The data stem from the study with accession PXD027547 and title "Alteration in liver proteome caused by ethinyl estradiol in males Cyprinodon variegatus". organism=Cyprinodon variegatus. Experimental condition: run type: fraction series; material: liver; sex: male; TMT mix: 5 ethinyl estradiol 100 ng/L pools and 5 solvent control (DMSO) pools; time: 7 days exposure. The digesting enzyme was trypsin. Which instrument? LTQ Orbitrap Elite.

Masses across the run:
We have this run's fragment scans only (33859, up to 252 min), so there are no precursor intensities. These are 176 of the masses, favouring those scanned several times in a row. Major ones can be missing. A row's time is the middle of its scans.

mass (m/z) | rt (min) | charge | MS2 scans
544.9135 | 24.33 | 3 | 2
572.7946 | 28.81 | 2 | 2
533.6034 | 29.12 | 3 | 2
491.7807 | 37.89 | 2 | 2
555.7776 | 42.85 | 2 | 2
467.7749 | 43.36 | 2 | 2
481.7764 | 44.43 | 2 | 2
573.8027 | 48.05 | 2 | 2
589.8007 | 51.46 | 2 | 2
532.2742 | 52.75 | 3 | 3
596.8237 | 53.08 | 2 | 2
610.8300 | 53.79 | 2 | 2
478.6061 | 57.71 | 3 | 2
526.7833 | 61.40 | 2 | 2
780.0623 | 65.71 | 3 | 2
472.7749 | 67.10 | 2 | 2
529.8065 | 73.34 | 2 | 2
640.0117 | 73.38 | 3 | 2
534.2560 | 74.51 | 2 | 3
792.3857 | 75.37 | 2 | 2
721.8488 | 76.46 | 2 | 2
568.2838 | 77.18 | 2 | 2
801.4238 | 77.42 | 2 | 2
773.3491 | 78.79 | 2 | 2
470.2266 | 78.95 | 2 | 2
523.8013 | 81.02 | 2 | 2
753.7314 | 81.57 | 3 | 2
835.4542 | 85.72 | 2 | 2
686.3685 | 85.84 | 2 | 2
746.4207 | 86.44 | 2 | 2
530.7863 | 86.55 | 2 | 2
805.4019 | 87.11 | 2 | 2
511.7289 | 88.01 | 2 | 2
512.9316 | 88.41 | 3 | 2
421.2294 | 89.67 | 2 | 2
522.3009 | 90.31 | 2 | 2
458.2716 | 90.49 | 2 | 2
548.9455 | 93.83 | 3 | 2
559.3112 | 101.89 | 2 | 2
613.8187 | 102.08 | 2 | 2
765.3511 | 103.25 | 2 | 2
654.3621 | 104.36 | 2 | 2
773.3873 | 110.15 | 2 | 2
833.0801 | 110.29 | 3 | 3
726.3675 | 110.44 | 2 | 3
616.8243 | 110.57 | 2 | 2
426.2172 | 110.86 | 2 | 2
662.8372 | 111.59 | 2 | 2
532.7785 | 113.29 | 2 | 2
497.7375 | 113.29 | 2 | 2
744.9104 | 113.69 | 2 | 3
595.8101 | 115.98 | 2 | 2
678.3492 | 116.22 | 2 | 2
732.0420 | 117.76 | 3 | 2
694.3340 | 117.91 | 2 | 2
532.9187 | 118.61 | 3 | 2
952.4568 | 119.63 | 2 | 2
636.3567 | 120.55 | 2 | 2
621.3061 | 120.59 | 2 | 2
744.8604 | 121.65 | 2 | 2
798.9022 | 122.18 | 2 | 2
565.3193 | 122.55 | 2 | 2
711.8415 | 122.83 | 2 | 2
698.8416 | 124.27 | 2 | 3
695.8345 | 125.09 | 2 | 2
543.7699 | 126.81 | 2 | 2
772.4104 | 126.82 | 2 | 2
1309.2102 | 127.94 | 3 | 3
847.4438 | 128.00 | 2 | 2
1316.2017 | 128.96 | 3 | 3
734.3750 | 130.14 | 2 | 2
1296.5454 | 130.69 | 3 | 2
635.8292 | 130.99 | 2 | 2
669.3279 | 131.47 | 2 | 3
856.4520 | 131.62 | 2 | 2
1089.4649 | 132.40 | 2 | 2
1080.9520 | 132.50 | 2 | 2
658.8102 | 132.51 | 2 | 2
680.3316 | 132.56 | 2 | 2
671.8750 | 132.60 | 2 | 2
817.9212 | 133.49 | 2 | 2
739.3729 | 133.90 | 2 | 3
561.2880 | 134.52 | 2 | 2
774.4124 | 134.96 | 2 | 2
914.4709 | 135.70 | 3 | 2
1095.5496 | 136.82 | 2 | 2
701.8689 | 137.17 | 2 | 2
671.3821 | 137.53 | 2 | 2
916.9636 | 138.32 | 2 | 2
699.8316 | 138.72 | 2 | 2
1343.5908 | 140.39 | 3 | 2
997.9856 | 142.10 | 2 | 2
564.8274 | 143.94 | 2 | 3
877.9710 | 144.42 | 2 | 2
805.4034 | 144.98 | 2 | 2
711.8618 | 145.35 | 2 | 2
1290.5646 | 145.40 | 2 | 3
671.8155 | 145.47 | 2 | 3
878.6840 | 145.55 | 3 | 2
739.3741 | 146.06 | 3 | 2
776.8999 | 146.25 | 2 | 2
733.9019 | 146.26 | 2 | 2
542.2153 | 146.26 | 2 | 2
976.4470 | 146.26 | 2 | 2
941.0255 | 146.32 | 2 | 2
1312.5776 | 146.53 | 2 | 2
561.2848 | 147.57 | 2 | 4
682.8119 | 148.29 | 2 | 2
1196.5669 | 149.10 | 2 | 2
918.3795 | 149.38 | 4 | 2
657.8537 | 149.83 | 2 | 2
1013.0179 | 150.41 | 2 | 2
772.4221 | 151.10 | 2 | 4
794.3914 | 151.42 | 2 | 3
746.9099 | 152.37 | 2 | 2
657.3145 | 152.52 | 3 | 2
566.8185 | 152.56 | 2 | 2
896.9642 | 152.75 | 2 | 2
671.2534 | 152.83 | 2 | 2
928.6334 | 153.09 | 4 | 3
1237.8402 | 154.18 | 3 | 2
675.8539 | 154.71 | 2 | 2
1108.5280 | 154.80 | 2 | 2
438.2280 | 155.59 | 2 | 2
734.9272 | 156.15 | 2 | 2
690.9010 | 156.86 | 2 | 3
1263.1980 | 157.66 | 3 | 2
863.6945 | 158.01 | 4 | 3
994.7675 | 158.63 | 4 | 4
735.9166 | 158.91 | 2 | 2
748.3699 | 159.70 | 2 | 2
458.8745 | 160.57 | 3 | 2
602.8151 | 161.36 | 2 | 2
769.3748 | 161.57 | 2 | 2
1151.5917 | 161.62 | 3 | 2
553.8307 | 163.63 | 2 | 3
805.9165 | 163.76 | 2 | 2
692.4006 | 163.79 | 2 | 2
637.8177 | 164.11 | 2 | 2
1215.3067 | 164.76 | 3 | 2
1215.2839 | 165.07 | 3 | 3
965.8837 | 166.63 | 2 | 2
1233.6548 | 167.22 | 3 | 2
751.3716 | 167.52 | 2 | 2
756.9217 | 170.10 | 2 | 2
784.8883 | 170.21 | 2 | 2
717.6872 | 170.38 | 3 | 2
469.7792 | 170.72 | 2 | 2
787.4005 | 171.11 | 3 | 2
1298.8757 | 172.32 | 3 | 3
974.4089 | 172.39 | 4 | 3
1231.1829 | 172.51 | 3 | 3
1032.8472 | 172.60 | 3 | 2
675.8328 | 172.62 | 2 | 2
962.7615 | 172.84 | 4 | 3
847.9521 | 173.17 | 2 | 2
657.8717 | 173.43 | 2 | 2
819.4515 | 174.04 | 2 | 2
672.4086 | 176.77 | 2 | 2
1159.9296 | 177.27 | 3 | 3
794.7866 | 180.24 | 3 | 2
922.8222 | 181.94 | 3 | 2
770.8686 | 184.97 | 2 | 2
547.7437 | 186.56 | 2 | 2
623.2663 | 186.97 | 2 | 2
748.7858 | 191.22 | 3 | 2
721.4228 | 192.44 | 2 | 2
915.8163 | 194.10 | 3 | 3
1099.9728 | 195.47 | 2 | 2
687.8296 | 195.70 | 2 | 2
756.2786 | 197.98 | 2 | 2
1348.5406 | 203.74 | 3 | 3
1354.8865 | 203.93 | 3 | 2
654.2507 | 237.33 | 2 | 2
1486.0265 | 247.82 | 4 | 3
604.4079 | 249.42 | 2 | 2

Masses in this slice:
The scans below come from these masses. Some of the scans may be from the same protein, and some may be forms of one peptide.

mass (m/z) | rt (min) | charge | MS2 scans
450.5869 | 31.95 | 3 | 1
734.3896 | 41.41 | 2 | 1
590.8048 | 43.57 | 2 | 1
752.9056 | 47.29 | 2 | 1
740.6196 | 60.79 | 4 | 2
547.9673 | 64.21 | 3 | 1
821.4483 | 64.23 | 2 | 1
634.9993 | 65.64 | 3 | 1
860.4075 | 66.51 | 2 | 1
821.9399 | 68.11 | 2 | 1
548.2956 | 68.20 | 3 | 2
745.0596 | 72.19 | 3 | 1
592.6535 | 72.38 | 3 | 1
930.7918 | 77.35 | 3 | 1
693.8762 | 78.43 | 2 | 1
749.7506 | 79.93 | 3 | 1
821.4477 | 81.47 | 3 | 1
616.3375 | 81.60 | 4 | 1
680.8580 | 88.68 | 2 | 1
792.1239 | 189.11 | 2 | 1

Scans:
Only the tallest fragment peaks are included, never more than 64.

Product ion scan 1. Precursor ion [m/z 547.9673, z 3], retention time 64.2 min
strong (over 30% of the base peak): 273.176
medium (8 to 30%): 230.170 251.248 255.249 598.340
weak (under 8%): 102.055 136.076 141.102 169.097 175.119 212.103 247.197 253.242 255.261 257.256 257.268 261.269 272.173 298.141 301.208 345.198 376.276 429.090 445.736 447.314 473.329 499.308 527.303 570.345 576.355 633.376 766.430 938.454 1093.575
Suggested sequence: [TMT6plex]-APEAPAENGEAK[TMT6plex]
How sure: 99%
Annotated peaks:
102.055  E immonium
230.170  intact tag
301.208  b1
376.276  y1
447.314  y2
499.308  a3
527.303  b3
570.345  a4
576.355  y3
598.340  b4
633.376  y4
766.430  b6

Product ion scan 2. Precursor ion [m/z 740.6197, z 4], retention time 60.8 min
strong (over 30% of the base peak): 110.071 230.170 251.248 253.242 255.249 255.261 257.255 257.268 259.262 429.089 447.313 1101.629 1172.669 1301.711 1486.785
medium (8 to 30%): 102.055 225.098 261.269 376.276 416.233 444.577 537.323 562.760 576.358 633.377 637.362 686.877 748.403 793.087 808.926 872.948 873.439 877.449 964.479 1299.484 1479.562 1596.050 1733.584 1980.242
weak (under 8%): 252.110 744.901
Suggested sequence: [TMT6plex]-AK[TMT6plex]ENAEAEANEENHSEN[Deamidated]GEAK[TMT6plex]
How sure: 99%
Annotated peaks:
102.055  E immonium
110.071  H immonium
225.098  int. HS
230.170  intact tag
252.110  int. NH
376.276  y1
447.313  y2
576.358  y3
633.377  y4
686.877  b9++
748.403  y5
872.948  b12++
877.449  y6
964.479  y7
1101.629  b6
1172.669  b7
1301.711  b8
1486.785  b10

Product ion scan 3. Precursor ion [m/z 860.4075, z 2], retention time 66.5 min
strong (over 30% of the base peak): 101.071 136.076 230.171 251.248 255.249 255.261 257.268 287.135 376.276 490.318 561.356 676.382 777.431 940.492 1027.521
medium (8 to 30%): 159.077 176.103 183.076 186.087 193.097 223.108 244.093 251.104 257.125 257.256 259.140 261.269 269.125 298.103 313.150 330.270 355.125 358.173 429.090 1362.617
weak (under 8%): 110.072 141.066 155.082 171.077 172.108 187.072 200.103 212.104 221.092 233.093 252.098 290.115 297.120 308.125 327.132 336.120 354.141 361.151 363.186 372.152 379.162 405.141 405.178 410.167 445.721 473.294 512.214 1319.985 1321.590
Suggested sequence: TGQADGYSYTDANK[TMT6plex]
How sure: 99%
Annotated peaks:
101.071  Q immonium
136.076  Y immonium
141.066  b2-H2O
159.077  b2
230.171  intact tag
244.093  int. ADG
257.125  int. GQA
259.140  a3
269.125  b3-H2O
287.135  b3
290.115  int. GYS-H2O
308.125  int. GYS
336.120  int. DGY
358.173  b4
372.152  int. GQAD
376.276  y1
473.294  y2-NH3
490.318  y2
512.214  b6-H2O
561.356  y3
676.382  y4
777.431  y5
940.492  y6
1027.521  y7

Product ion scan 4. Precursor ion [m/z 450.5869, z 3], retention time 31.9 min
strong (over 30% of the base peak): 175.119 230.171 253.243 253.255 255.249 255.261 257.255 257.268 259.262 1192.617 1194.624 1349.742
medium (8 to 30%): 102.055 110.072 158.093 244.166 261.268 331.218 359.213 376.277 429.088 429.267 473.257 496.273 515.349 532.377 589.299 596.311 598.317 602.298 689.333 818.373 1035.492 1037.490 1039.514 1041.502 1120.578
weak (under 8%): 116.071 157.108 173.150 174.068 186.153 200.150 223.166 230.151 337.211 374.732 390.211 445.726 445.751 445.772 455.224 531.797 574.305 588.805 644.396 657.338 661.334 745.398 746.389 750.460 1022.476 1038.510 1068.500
Suggested sequence: [TMT6plex]-ENESEK[TMT6plex]R
How sure: 99%
Annotated peaks:
102.055  E immonium
157.108  y1-H2O
158.093  y1-NH3
175.119  y1
230.171  intact tag
331.218  y3++
359.213  b1
374.732  y4++
473.257  b2
496.273  y6++
515.349  y2-NH3
532.377  y2
574.305  a3
602.298  b3
644.396  y3-NH3
661.334  a4
689.333  b4
818.373  b5
1349.742  precursor

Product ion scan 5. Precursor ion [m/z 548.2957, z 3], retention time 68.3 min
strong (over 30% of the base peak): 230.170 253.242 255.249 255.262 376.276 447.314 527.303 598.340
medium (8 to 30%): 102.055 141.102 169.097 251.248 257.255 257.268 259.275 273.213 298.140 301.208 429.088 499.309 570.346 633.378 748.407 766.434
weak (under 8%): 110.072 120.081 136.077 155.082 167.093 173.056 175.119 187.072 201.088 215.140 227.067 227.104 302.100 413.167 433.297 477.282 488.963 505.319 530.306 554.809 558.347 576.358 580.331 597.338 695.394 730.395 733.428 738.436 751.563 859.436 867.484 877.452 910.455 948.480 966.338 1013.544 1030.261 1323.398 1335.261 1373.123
Against scan 1, this peptide measures about 0.99 Da heavier. The peaks in common include that scan's b1, b3, b4, b6, y1, y2, y3 and y4.
Suggested sequence: [TMT6plex]-APEAPAEN[Deamidated]GEAK[TMT6plex]
How sure: 99%
Annotated peaks:
102.055  E immonium
141.102  int. AP-CO
169.097  int. AP
173.056  int. N[Deamidated]G
187.072  int. GE
201.088  int. EA
227.104  int. PE
230.170  intact tag
273.213  a1
298.140  int. PEA
301.208  b1
302.100  int. EN[Deamidated]G
376.276  y1
413.167  int. PAEN[Deamidated]
447.314  y2
499.309  a3
527.303  b3
558.347  y3-H2O
570.346  a4
576.358  y3
580.331  b4-H2O
598.340  b4
633.378  y4
695.394  b5
730.395  y5-H2O
738.436  a6
748.407  y5
766.434  b6
859.436  y6-H2O
877.452  y6
948.480  y7

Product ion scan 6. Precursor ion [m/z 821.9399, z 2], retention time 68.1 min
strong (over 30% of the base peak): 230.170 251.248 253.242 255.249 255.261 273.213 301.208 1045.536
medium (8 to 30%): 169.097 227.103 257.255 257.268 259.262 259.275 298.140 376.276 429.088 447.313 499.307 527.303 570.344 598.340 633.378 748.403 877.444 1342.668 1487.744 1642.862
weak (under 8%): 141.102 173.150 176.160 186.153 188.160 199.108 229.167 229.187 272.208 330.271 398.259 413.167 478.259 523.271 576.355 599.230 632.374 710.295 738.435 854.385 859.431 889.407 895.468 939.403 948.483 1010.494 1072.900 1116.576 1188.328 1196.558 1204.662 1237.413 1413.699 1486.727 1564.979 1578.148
Same neutral mass as scan 5, at another charge and at about the same time. Shared peaks include scan 5's b4, y1, y2, y3, y4, y5, y6 and y7.
Suggested sequence: [TMT6plex]-APEAPAEN[Deamidated]GEAK[TMT6plex]
How sure: 99%
Annotated peaks:
230.170  intact tag
273.213  a1
298.140  int. PEA
301.208  b1
376.276  y1
398.259  b2
413.167  int. PAEN[Deamidated]
447.313  y2
499.307  a3
523.271  y8++
527.303  b3
570.344  a4
576.355  y3
598.340  b4
599.230  int. PAEN[Deamidated]GE
633.378  y4
748.403  y5
859.431  y6-H2O
877.444  y6
895.468  b7
948.483  y7
1010.494  b8
1045.536  y8
1116.576  y9
1196.558  b10
1342.668  y11
1642.862  precursor

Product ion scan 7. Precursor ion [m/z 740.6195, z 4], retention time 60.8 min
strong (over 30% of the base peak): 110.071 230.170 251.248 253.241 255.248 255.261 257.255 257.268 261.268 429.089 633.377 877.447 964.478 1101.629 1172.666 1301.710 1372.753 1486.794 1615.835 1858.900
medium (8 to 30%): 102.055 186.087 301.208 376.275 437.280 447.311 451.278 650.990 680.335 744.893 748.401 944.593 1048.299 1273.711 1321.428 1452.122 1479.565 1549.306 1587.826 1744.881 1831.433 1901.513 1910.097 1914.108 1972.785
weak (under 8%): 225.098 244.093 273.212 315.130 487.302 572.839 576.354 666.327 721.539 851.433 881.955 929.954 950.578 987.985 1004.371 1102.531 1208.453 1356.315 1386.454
The same precursor as scan 2 and at about the same time. Recurring here: that scan's b10, y1, y2, y3, y4, y5, y6 and y7.
Suggested sequence: [TMT6plex]-AK[TMT6plex]ENAEAEANEENHSEN[Deamidated]GEAK[TMT6plex]
How sure: 99%
Annotated peaks:
102.055  E immonium
110.071  H immonium
186.087  int. NA
225.098  int. HS
230.170  intact tag
244.093  int. EN
273.212  a1
301.208  b1
315.130  int. ENA
376.275  y1
447.311  y2
451.278  b4++
576.354  y3
633.377  y4
748.401  y5
877.447  y6
929.954  b13++
964.478  y7
1101.629  b6
1172.666  b7
1273.711  a8
1301.710  b8
1372.753  b9
1486.794  b10
1615.835  b11
1744.881  b12
1858.900  b13

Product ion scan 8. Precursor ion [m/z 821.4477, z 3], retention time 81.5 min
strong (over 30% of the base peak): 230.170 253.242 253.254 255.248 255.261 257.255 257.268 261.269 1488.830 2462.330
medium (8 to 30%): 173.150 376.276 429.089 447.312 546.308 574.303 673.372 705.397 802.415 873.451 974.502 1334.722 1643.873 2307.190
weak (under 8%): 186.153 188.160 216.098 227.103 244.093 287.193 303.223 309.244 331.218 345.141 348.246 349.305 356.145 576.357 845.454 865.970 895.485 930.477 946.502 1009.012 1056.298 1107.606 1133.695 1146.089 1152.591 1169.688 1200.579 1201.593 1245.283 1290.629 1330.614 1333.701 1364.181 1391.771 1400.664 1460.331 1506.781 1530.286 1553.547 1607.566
Suggested sequence: [TMT6plex]-TNEVEATPEEAK[TMT6plex]EEAK[TMT6plex]
How sure: 99%
Annotated peaks:
230.170  intact tag
303.223  a1
331.218  b1
356.145  int. PEE
376.276  y1
447.312  y2
546.308  a3
574.303  b3
576.357  y3
673.372  b4
705.397  y4
802.415  b5
845.454  a6
873.451  b6
895.485  y12++
946.502  a7
974.502  b7
1133.695  y6
1391.771  y8
1400.664  b11
1488.830  y9
1643.873  y11-NH3
2462.330  precursor

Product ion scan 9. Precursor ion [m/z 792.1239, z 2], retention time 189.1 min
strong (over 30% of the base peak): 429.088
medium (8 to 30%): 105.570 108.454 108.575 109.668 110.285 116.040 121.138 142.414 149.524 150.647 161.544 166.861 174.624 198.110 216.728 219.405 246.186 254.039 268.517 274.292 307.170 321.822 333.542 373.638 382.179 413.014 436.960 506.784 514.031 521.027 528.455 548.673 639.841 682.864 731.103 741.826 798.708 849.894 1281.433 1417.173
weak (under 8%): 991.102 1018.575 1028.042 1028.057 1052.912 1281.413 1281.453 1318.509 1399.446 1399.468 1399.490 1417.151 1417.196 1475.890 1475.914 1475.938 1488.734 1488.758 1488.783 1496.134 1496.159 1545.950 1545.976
Suggested sequence: no peptide assigned

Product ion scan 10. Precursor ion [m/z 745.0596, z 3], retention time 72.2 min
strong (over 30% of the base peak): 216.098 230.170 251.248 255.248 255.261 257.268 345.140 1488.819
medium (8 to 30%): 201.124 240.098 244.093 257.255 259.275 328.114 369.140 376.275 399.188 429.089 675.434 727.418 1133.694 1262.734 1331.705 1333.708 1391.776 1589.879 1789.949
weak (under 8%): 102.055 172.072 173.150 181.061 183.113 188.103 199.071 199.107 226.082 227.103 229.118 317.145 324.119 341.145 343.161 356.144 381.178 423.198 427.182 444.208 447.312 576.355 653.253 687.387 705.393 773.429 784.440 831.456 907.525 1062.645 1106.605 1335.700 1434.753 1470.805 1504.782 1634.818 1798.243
Against scan 8, this peptide measures about 229.16 Da lighter. Shared peaks include that scan's y1, y2, y3, y4, y6, y8 and y9. Shifted by that mass: that scan's b3 to 345.140, b4 to 444.208.
Suggested sequence: TNEVEATPEEAK[TMT6plex]EEAK[TMT6plex]
How sure: 99%
Annotated peaks:
102.055  E immonium
188.103  a2
199.071  b2-NH3
199.107  int. TP
201.124  int. EV-CO
216.098  b2
226.082  int. NE-H2O
227.103  int. PE
229.118  int. EV
230.170  intact tag
244.093  int. NE
317.145  a3
328.114  b3-NH3
343.161  int. NEV
345.140  b3
356.144  int. PEE
376.275  y1
399.188  int. EATP
427.182  b4-NH3
444.208  b4
447.312  y2
576.355  y3
687.387  y4-H2O
705.393  y4
784.440  int. PEEAK[TMT6plex]
1062.645  y5
1133.694  y6
1262.734  y7
1391.776  y8
1488.819  y9
1589.879  y10
1789.949  y12

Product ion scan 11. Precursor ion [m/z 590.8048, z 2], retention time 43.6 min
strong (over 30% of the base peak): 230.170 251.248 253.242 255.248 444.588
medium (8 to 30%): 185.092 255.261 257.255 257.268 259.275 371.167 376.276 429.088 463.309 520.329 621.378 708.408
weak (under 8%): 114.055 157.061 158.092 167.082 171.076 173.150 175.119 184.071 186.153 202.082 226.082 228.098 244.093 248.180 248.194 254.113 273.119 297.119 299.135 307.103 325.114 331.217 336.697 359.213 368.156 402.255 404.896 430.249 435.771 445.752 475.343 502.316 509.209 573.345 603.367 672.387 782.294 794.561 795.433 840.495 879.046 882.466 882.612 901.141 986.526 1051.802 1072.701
Suggested sequence: [Acetyl]-AANSSSTGSK[TMT6plex]
How sure: 99%
Annotated peaks:
114.055  b1
167.082  b2-H2O
185.092  b2
230.170  intact tag
299.135  b3
368.156  b4-H2O
376.276  y1
463.309  y2
502.316  y3-H2O
520.329  y3
603.367  y4-H2O
621.378  y4
708.408  y5
795.433  y6
882.466  y7

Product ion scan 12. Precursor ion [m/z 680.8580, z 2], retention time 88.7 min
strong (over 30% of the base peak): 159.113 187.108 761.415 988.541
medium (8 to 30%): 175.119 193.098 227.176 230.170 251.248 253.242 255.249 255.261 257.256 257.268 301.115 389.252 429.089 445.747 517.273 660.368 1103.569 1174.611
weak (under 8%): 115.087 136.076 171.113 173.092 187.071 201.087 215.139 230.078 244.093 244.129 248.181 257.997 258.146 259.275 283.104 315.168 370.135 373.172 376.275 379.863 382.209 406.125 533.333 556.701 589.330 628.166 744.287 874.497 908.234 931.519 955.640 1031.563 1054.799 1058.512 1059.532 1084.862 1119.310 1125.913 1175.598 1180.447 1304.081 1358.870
Suggested sequence: SVADGGITAAELTR
How sure: 99%
Annotated peaks:
159.113  a2
171.113  int. VA
173.092  int. TA
175.119  y1
187.071  int. AD
187.108  b2
201.087  int. AE
215.139  int. IT
230.078  int. DGG
244.093  int. ADG
244.129  int. TAA
258.146  b3
301.115  int. ADGG
373.172  b4
389.252  y3
589.330  y5
660.368  y6
761.415  y7
874.497  y8
931.519  y9
988.541  y10
1103.569  y11
1174.611  y12

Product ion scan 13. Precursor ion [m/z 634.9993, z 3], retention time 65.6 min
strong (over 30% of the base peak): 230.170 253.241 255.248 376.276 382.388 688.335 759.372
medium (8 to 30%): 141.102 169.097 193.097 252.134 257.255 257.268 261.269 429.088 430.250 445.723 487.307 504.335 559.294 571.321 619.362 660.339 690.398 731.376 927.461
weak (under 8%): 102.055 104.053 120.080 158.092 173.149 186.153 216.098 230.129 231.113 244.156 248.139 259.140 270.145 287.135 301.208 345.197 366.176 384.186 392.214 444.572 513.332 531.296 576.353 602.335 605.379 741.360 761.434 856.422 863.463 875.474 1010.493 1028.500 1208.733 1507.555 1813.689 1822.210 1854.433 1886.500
Suggested sequence: [TMT6plex]-AEEEAPATNAADQK[TMT6plex]
How sure: 99%
Annotated peaks:
102.055  E immonium
141.102  int. AP-CO
169.097  int. AP
216.098  int. TN
230.170  intact tag
244.156  y2-NH3++
252.134  int. PAT-H2O
270.145  int. PAT
287.135  int. ATN
301.208  b1
376.276  y1
384.186  int. PATN
430.250  b2
487.307  y2-NH3
504.335  y2
531.296  a3
559.294  b3
602.335  y3-NH3
619.362  y3
660.339  a4
688.335  b4
690.398  y4
731.376  a5
741.360  b5-H2O
759.372  b5
761.434  y5
856.422  b6
875.474  y6
927.461  b7
1010.493  b8-H2O
1028.500  b8

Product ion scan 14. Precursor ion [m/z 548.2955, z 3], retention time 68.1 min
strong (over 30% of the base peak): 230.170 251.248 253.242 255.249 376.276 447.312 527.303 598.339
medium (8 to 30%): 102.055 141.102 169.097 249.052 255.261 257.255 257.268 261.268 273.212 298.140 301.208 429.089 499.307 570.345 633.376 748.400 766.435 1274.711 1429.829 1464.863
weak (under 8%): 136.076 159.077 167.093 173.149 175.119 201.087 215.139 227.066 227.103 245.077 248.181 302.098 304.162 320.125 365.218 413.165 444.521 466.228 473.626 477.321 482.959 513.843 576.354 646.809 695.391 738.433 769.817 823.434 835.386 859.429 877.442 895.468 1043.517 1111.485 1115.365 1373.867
Same neutral mass as scan 6, in a different charge state and at about the same time. Shared peaks include that scan's b4, b7, y1, y2, y3, y4, y5 and y6.
Suggested sequence: [TMT6plex]-APEAPAEN[Deamidated]GEAK[TMT6plex]
How sure: 90%
Annotated peaks:
102.055  E immonium
141.102  int. AP-CO
169.097  int. AP
201.087  int. EA
227.066  int. EN[Deamidated]-H2O
227.103  int. PE
230.170  intact tag
245.077  int. EN[Deamidated]
273.212  a1
298.140  int. PEA
301.208  b1
302.098  int. EN[Deamidated]G
376.276  y1
413.165  int. PAEN[Deamidated]
447.312  y2
466.228  y7-NH3++
499.307  a3
527.303  b3
570.345  a4
576.354  y3
598.339  b4
633.376  y4
695.391  b5
738.433  a6
748.400  y5
766.435  b6
859.429  y6-H2O
877.442  y6
895.468  b7

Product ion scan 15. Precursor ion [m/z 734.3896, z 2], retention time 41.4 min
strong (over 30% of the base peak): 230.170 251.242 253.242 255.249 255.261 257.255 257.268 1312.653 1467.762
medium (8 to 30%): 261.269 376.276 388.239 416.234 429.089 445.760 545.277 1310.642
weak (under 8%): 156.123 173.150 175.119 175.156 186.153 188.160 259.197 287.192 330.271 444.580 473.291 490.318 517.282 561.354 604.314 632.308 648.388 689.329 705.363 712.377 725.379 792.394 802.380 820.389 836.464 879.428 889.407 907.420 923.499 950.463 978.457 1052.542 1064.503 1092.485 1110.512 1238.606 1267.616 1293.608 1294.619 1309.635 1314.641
Suggested sequence: [TMT6plex]-GEESTSSANK[TMT6plex]
How sure: 99%
Annotated peaks:
230.170  intact tag
259.197  a1
287.192  b1
376.276  y1
388.239  a2
416.234  b2
473.291  y2-NH3
490.318  y2
517.282  a3
545.277  b3
561.354  y3
604.314  a4
632.308  b4
648.388  y4
725.379  precursor-H2O++
792.394  a6
802.380  b6-H2O
820.389  b6
836.464  y6
879.428  a7
889.407  b7-H2O
907.420  b7
923.499  y7
950.463  a8
978.457  b8
1052.542  y8
1467.762  precursor

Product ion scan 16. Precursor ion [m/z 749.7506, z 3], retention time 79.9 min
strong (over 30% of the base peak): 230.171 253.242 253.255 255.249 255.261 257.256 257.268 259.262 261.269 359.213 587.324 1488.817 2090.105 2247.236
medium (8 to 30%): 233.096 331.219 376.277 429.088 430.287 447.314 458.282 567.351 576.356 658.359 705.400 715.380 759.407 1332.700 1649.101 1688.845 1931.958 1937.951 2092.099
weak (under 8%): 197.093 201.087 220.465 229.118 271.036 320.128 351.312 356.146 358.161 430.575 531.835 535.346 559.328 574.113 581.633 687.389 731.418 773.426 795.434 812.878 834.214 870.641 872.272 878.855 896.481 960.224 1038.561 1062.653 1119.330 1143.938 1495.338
Compared with scan 10, this peptide measures about 14.07 Da heavier. The peaks in common include that scan's y1, y2, y3, y4, y5 and y9. Moved by the same mass: that scan's b3 to 359.213 (b1 here), b4 to 458.282 (b2 here).
Suggested sequence: [TMT6plex]-EVEATPEEAK[TMT6plex]EEAK[TMT6plex]
How sure: 99%
Annotated peaks:
230.171  intact tag
331.219  a1
356.146  int. PEE
359.213  b1
376.277  y1
430.287  a2
447.314  y2
458.282  b2
531.835  y5++
559.328  a3
567.351  y6++
576.356  y3
587.324  b3
658.359  b4
687.389  y4-H2O
705.400  y4
731.418  a5
759.407  b5
1062.653  y5
1488.817  y9
2247.236  precursor

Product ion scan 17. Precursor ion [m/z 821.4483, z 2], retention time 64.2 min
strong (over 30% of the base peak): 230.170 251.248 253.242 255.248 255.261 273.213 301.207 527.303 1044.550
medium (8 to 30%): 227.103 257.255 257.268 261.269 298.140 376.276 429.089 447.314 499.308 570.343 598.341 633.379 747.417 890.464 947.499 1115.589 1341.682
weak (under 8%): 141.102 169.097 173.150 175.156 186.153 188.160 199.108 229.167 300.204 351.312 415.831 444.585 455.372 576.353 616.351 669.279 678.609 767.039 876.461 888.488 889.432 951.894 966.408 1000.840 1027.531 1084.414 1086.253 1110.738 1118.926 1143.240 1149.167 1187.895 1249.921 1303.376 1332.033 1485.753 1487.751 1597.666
Same neutral mass as scan 1, in a different charge state and at about the same time. Shared peaks include that scan's b1, b3, b4, y1, y2, y3 and y4.
Suggested sequence: [TMT6plex]-APEAPAENGEAK[TMT6plex]
How sure: 99%
Annotated peaks:
230.170  intact tag
273.213  a1
298.140  int. PEA
301.207  b1
376.276  y1
447.314  y2
499.308  a3
527.303  b3
570.343  a4
576.353  y3
598.341  b4
616.351  y4-NH3
633.379  y4
747.417  y5
876.461  y6
947.499  y7
1027.531  y8-NH3
1044.550  y8
1115.589  y9
1341.682  y11

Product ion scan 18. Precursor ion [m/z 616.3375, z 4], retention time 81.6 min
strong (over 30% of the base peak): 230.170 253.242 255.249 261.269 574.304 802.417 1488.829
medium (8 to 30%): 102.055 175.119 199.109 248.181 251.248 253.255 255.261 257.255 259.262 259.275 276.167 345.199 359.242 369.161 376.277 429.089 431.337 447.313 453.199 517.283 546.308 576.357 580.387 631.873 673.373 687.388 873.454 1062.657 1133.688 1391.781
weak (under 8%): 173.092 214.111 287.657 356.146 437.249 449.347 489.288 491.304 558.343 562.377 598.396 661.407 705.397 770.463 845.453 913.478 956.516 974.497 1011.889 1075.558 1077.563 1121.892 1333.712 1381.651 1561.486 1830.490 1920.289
The same neutral mass as scan 8, in a different charge state and at about the same time. Recurring here: that scan's b7, y1, y2, y3, y4, y6, y8 and y9.
Suggested sequence: [TMT6plex]-TNEVEATPEEAK[TMT6plex]EEAK[TMT6plex]
How sure: 99%
Annotated peaks:
102.055  E immonium
230.170  intact tag
356.146  int. PEE
376.277  y1
447.313  y2
546.308  a3
558.343  y3-H2O
574.304  b3
576.357  y3
631.873  y7++
673.373  b4
687.388  y4-H2O
705.397  y4
802.417  b5
845.453  a6
873.454  b6
913.478  int. PEEAK[TMT6plex]E
974.497  b7
1062.657  y5
1133.688  y6
1391.781  y8
1488.829  y9

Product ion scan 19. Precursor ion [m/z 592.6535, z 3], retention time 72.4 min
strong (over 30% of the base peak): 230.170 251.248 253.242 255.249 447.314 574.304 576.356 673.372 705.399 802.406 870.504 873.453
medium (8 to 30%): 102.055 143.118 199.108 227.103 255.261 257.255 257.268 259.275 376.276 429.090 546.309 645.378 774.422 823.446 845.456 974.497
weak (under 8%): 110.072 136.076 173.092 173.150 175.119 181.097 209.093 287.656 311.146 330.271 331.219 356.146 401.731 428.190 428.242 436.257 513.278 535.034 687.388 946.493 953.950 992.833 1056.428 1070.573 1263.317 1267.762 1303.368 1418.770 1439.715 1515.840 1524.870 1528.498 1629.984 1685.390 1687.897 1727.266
Against scan 10, the neutral mass is about 457.22 Da lighter. Recurring here: that scan's y1, y2, y3 and y4.
Suggested sequence: [TMT6plex]-TNEVEATPEEAK[TMT6plex]
How sure: 99%
Annotated peaks:
102.055  E immonium
173.092  int. AT
181.097  int. TP-H2O
199.108  int. TP
209.093  int. PE-H2O
227.103  int. PE
230.170  intact tag
331.219  b1
356.146  int. PEE
376.276  y1
401.731  y5++
447.314  y2
546.309  a3
574.304  b3
576.356  y3
645.378  a4
673.372  b4
687.388  y4-H2O
705.399  y4
845.456  a6
873.453  b6
974.497  b7

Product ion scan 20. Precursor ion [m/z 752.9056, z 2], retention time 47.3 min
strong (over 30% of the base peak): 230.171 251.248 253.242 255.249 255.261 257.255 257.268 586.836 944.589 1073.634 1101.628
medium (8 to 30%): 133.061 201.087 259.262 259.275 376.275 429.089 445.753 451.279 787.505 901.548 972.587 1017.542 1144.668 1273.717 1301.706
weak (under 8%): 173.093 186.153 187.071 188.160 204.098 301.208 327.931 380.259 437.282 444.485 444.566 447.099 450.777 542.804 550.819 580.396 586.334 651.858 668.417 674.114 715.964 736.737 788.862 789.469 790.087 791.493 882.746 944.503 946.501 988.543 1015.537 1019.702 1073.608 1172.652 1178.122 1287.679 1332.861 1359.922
Compared with scan 7, the neutral mass is about 1454.65 Da lighter. Recurring here: that scan's b1, b6 and b8.
Suggested sequence: [TMT6plex]-AK[TMT6plex]ENAEAEAN
How sure: 99%
Annotated peaks:
133.061  y1
187.071  y2-NH3
204.098  y2
230.171  intact tag
301.208  b1
542.804  b6-NH3++
586.836  b7++
787.505  b3
901.548  b4
944.589  a5
972.587  b5
1073.634  a6
1101.628  b6
1273.717  a8
1301.706  b8

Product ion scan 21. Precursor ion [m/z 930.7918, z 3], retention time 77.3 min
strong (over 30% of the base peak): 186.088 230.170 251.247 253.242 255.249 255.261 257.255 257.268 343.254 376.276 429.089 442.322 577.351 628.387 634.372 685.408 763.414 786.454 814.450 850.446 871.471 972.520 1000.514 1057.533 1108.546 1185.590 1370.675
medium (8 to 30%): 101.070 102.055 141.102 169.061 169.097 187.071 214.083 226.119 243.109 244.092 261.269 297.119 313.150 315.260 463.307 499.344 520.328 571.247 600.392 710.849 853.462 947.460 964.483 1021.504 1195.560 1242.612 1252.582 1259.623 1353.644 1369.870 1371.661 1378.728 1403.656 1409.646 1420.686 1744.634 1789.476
Suggested sequence: [TMT6plex]-LVGEGEGEGQGQPAGSSGNSEGGGSK[TMT6plex]
How sure: 99%
Annotated peaks:
101.070  Q immonium
102.055  E immonium
141.102  int. PA-CO
169.061  int. GE-H2O
169.097  int. PA
186.088  int. GQ
187.071  int. GE
226.119  int. QP
230.170  intact tag
243.109  int. GQG
244.092  int. GEG
313.150  int. PAGS
315.260  a1
343.254  b1
376.276  y1
442.322  b2
463.307  y2
499.344  b3
520.328  y3
577.351  y4
600.392  a4
628.387  b4
634.372  y5
685.408  b5
710.849  y14++
763.414  y6
786.454  a6
814.450  b6
850.446  y7
853.462  b7-H2O
871.471  b7
947.460  y8-NH3
964.483  y8
972.520  a8
1000.514  b8
1021.504  y9
1057.533  b9
1108.546  y10
1185.590  b10
1242.612  b11
1353.644  b12-NH3
1370.675  b12
1403.656  y14-NH3
1420.686  y14

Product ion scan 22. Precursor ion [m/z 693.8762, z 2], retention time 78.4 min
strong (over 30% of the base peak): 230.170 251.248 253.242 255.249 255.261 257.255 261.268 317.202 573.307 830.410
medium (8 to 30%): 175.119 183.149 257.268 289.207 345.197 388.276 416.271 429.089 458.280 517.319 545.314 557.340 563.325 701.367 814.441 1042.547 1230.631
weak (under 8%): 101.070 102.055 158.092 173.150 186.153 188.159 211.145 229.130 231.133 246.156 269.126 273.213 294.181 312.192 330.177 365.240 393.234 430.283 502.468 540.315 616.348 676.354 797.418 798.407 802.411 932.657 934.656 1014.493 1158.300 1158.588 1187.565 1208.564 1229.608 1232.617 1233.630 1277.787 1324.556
Suggested sequence: [TMT6plex]-DIDQEPITAR
How sure: 99%
Annotated peaks:
101.070  Q immonium
102.055  E immonium
158.092  y1-NH3
175.119  y1
229.130  y2-NH3
230.170  intact tag
246.156  y2
294.181  int. PIT-H2O
312.192  int. PIT
317.202  a1
330.177  y3-NH3
345.197  b1
430.283  a2
458.280  b2
540.315  y5-NH3
545.314  a3
557.340  y5
573.307  b3
701.367  b4
797.418  y7-NH3
802.411  a5
814.441  y7
830.410  b5
1042.547  y9

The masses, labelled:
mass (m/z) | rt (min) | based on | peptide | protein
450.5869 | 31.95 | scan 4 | [TMT6plex]-ENESEK[TMT6plex]R | Eukaryotic translation initiation factor 4C (A0A3Q2D5P8)
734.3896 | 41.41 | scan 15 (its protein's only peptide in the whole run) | [TMT6plex]-GEESTSSANK[TMT6plex] | N-ethylmaleimide-sensitive factor attachment protein, alpha b (A0A3Q2G9D7) (rests on one peptide)
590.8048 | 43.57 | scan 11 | [Acetyl]-AANSSSTGSK[TMT6plex] | Prefoldin subunit 2 (A0A3Q2E7N6)
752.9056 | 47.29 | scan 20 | [TMT6plex]-AK[TMT6plex]ENAEAEAN | High mobility group nucleosomal binding domain 7 (A0A3Q2GDD8)
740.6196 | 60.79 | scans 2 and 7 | [TMT6plex]-AK[TMT6plex]ENAEAEANEENHSEN[Deamidated]GEAK[TMT6plex] | High mobility group nucleosomal binding domain 7 (A0A3Q2GDD8)
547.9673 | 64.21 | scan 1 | [TMT6plex]-APEAPAENGEAK[TMT6plex] | High mobility group nucleosome binding domain 1b (A0A3Q2DRI4)
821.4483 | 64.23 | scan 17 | [TMT6plex]-APEAPAENGEAK[TMT6plex] | High mobility group nucleosome binding domain 1b (A0A3Q2DRI4)
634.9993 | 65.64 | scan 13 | [TMT6plex]-AEEEAPATNAADQK[TMT6plex] | High mobility group nucleosome binding domain 1b (A0A3Q2DRI4)
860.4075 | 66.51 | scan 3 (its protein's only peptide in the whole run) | TGQADGYSYTDANK[TMT6plex] | Cytochrome c (A0A3Q2D5B7) (rests on one peptide)
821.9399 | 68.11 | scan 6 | [TMT6plex]-APEAPAEN[Deamidated]GEAK[TMT6plex] | High mobility group nucleosome binding domain 1b (A0A3Q2DRI4)
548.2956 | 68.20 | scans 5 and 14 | [TMT6plex]-APEAPAEN[Deamidated]GEAK[TMT6plex] | High mobility group nucleosome binding domain 1b (A0A3Q2DRI4)
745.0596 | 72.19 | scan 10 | TNEVEATPEEAK[TMT6plex]EEAK[TMT6plex] | High mobility group nucleosomal binding domain 7 (A0A3Q2GDD8)
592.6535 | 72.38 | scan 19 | [TMT6plex]-TNEVEATPEEAK[TMT6plex] | High mobility group nucleosomal binding domain 7 (A0A3Q2GDD8)
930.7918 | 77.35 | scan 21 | [TMT6plex]-LVGEGEGEGQGQPAGSSGNSEGGGSK[TMT6plex] | Prefoldin subunit 2 (A0A3Q2E7N6)
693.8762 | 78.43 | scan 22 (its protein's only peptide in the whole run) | [TMT6plex]-DIDQEPITAR | Pyruvate kinase (A0A3Q2CNI3) (rests on one peptide)
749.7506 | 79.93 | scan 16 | [TMT6plex]-EVEATPEEAK[TMT6plex]EEAK[TMT6plex] | High mobility group nucleosomal binding domain 7 (A0A3Q2GDD8)
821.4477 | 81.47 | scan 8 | [TMT6plex]-TNEVEATPEEAK[TMT6plex]EEAK[TMT6plex] | High mobility group nucleosomal binding domain 7 (A0A3Q2GDD8)
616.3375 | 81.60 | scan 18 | [TMT6plex]-TNEVEATPEEAK[TMT6plex]EEAK[TMT6plex] | High mobility group nucleosomal binding domain 7 (A0A3Q2GDD8)
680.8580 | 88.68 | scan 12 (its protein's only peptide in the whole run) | SVADGGITAAELTR | Ubiquinol-cytochrome c reductase core protein 2b (A0A3Q2DA38) (rests on one peptide)
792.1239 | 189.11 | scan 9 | unknown | -

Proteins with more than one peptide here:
- Scans 1, 5, 6, 13, 14 and 17: 2 peptides of High mobility group nucleosome binding domain 1b (A0A3Q2DRI4). These scans cover residues 51-76 of its 81 residues.
- Scans 2, 7, 8, 10, 16, 18, 19 and 20: 5 peptides of High mobility group nucleosomal binding domain 7 (A0A3Q2GDD8). These scans cover residues 53-89 of its 91 residues.
- Scans 11 and 21: 2 peptides of Prefoldin subunit 2 (A0A3Q2E7N6). These scans cover residues 2-11 and 129-154 of its 162 residues.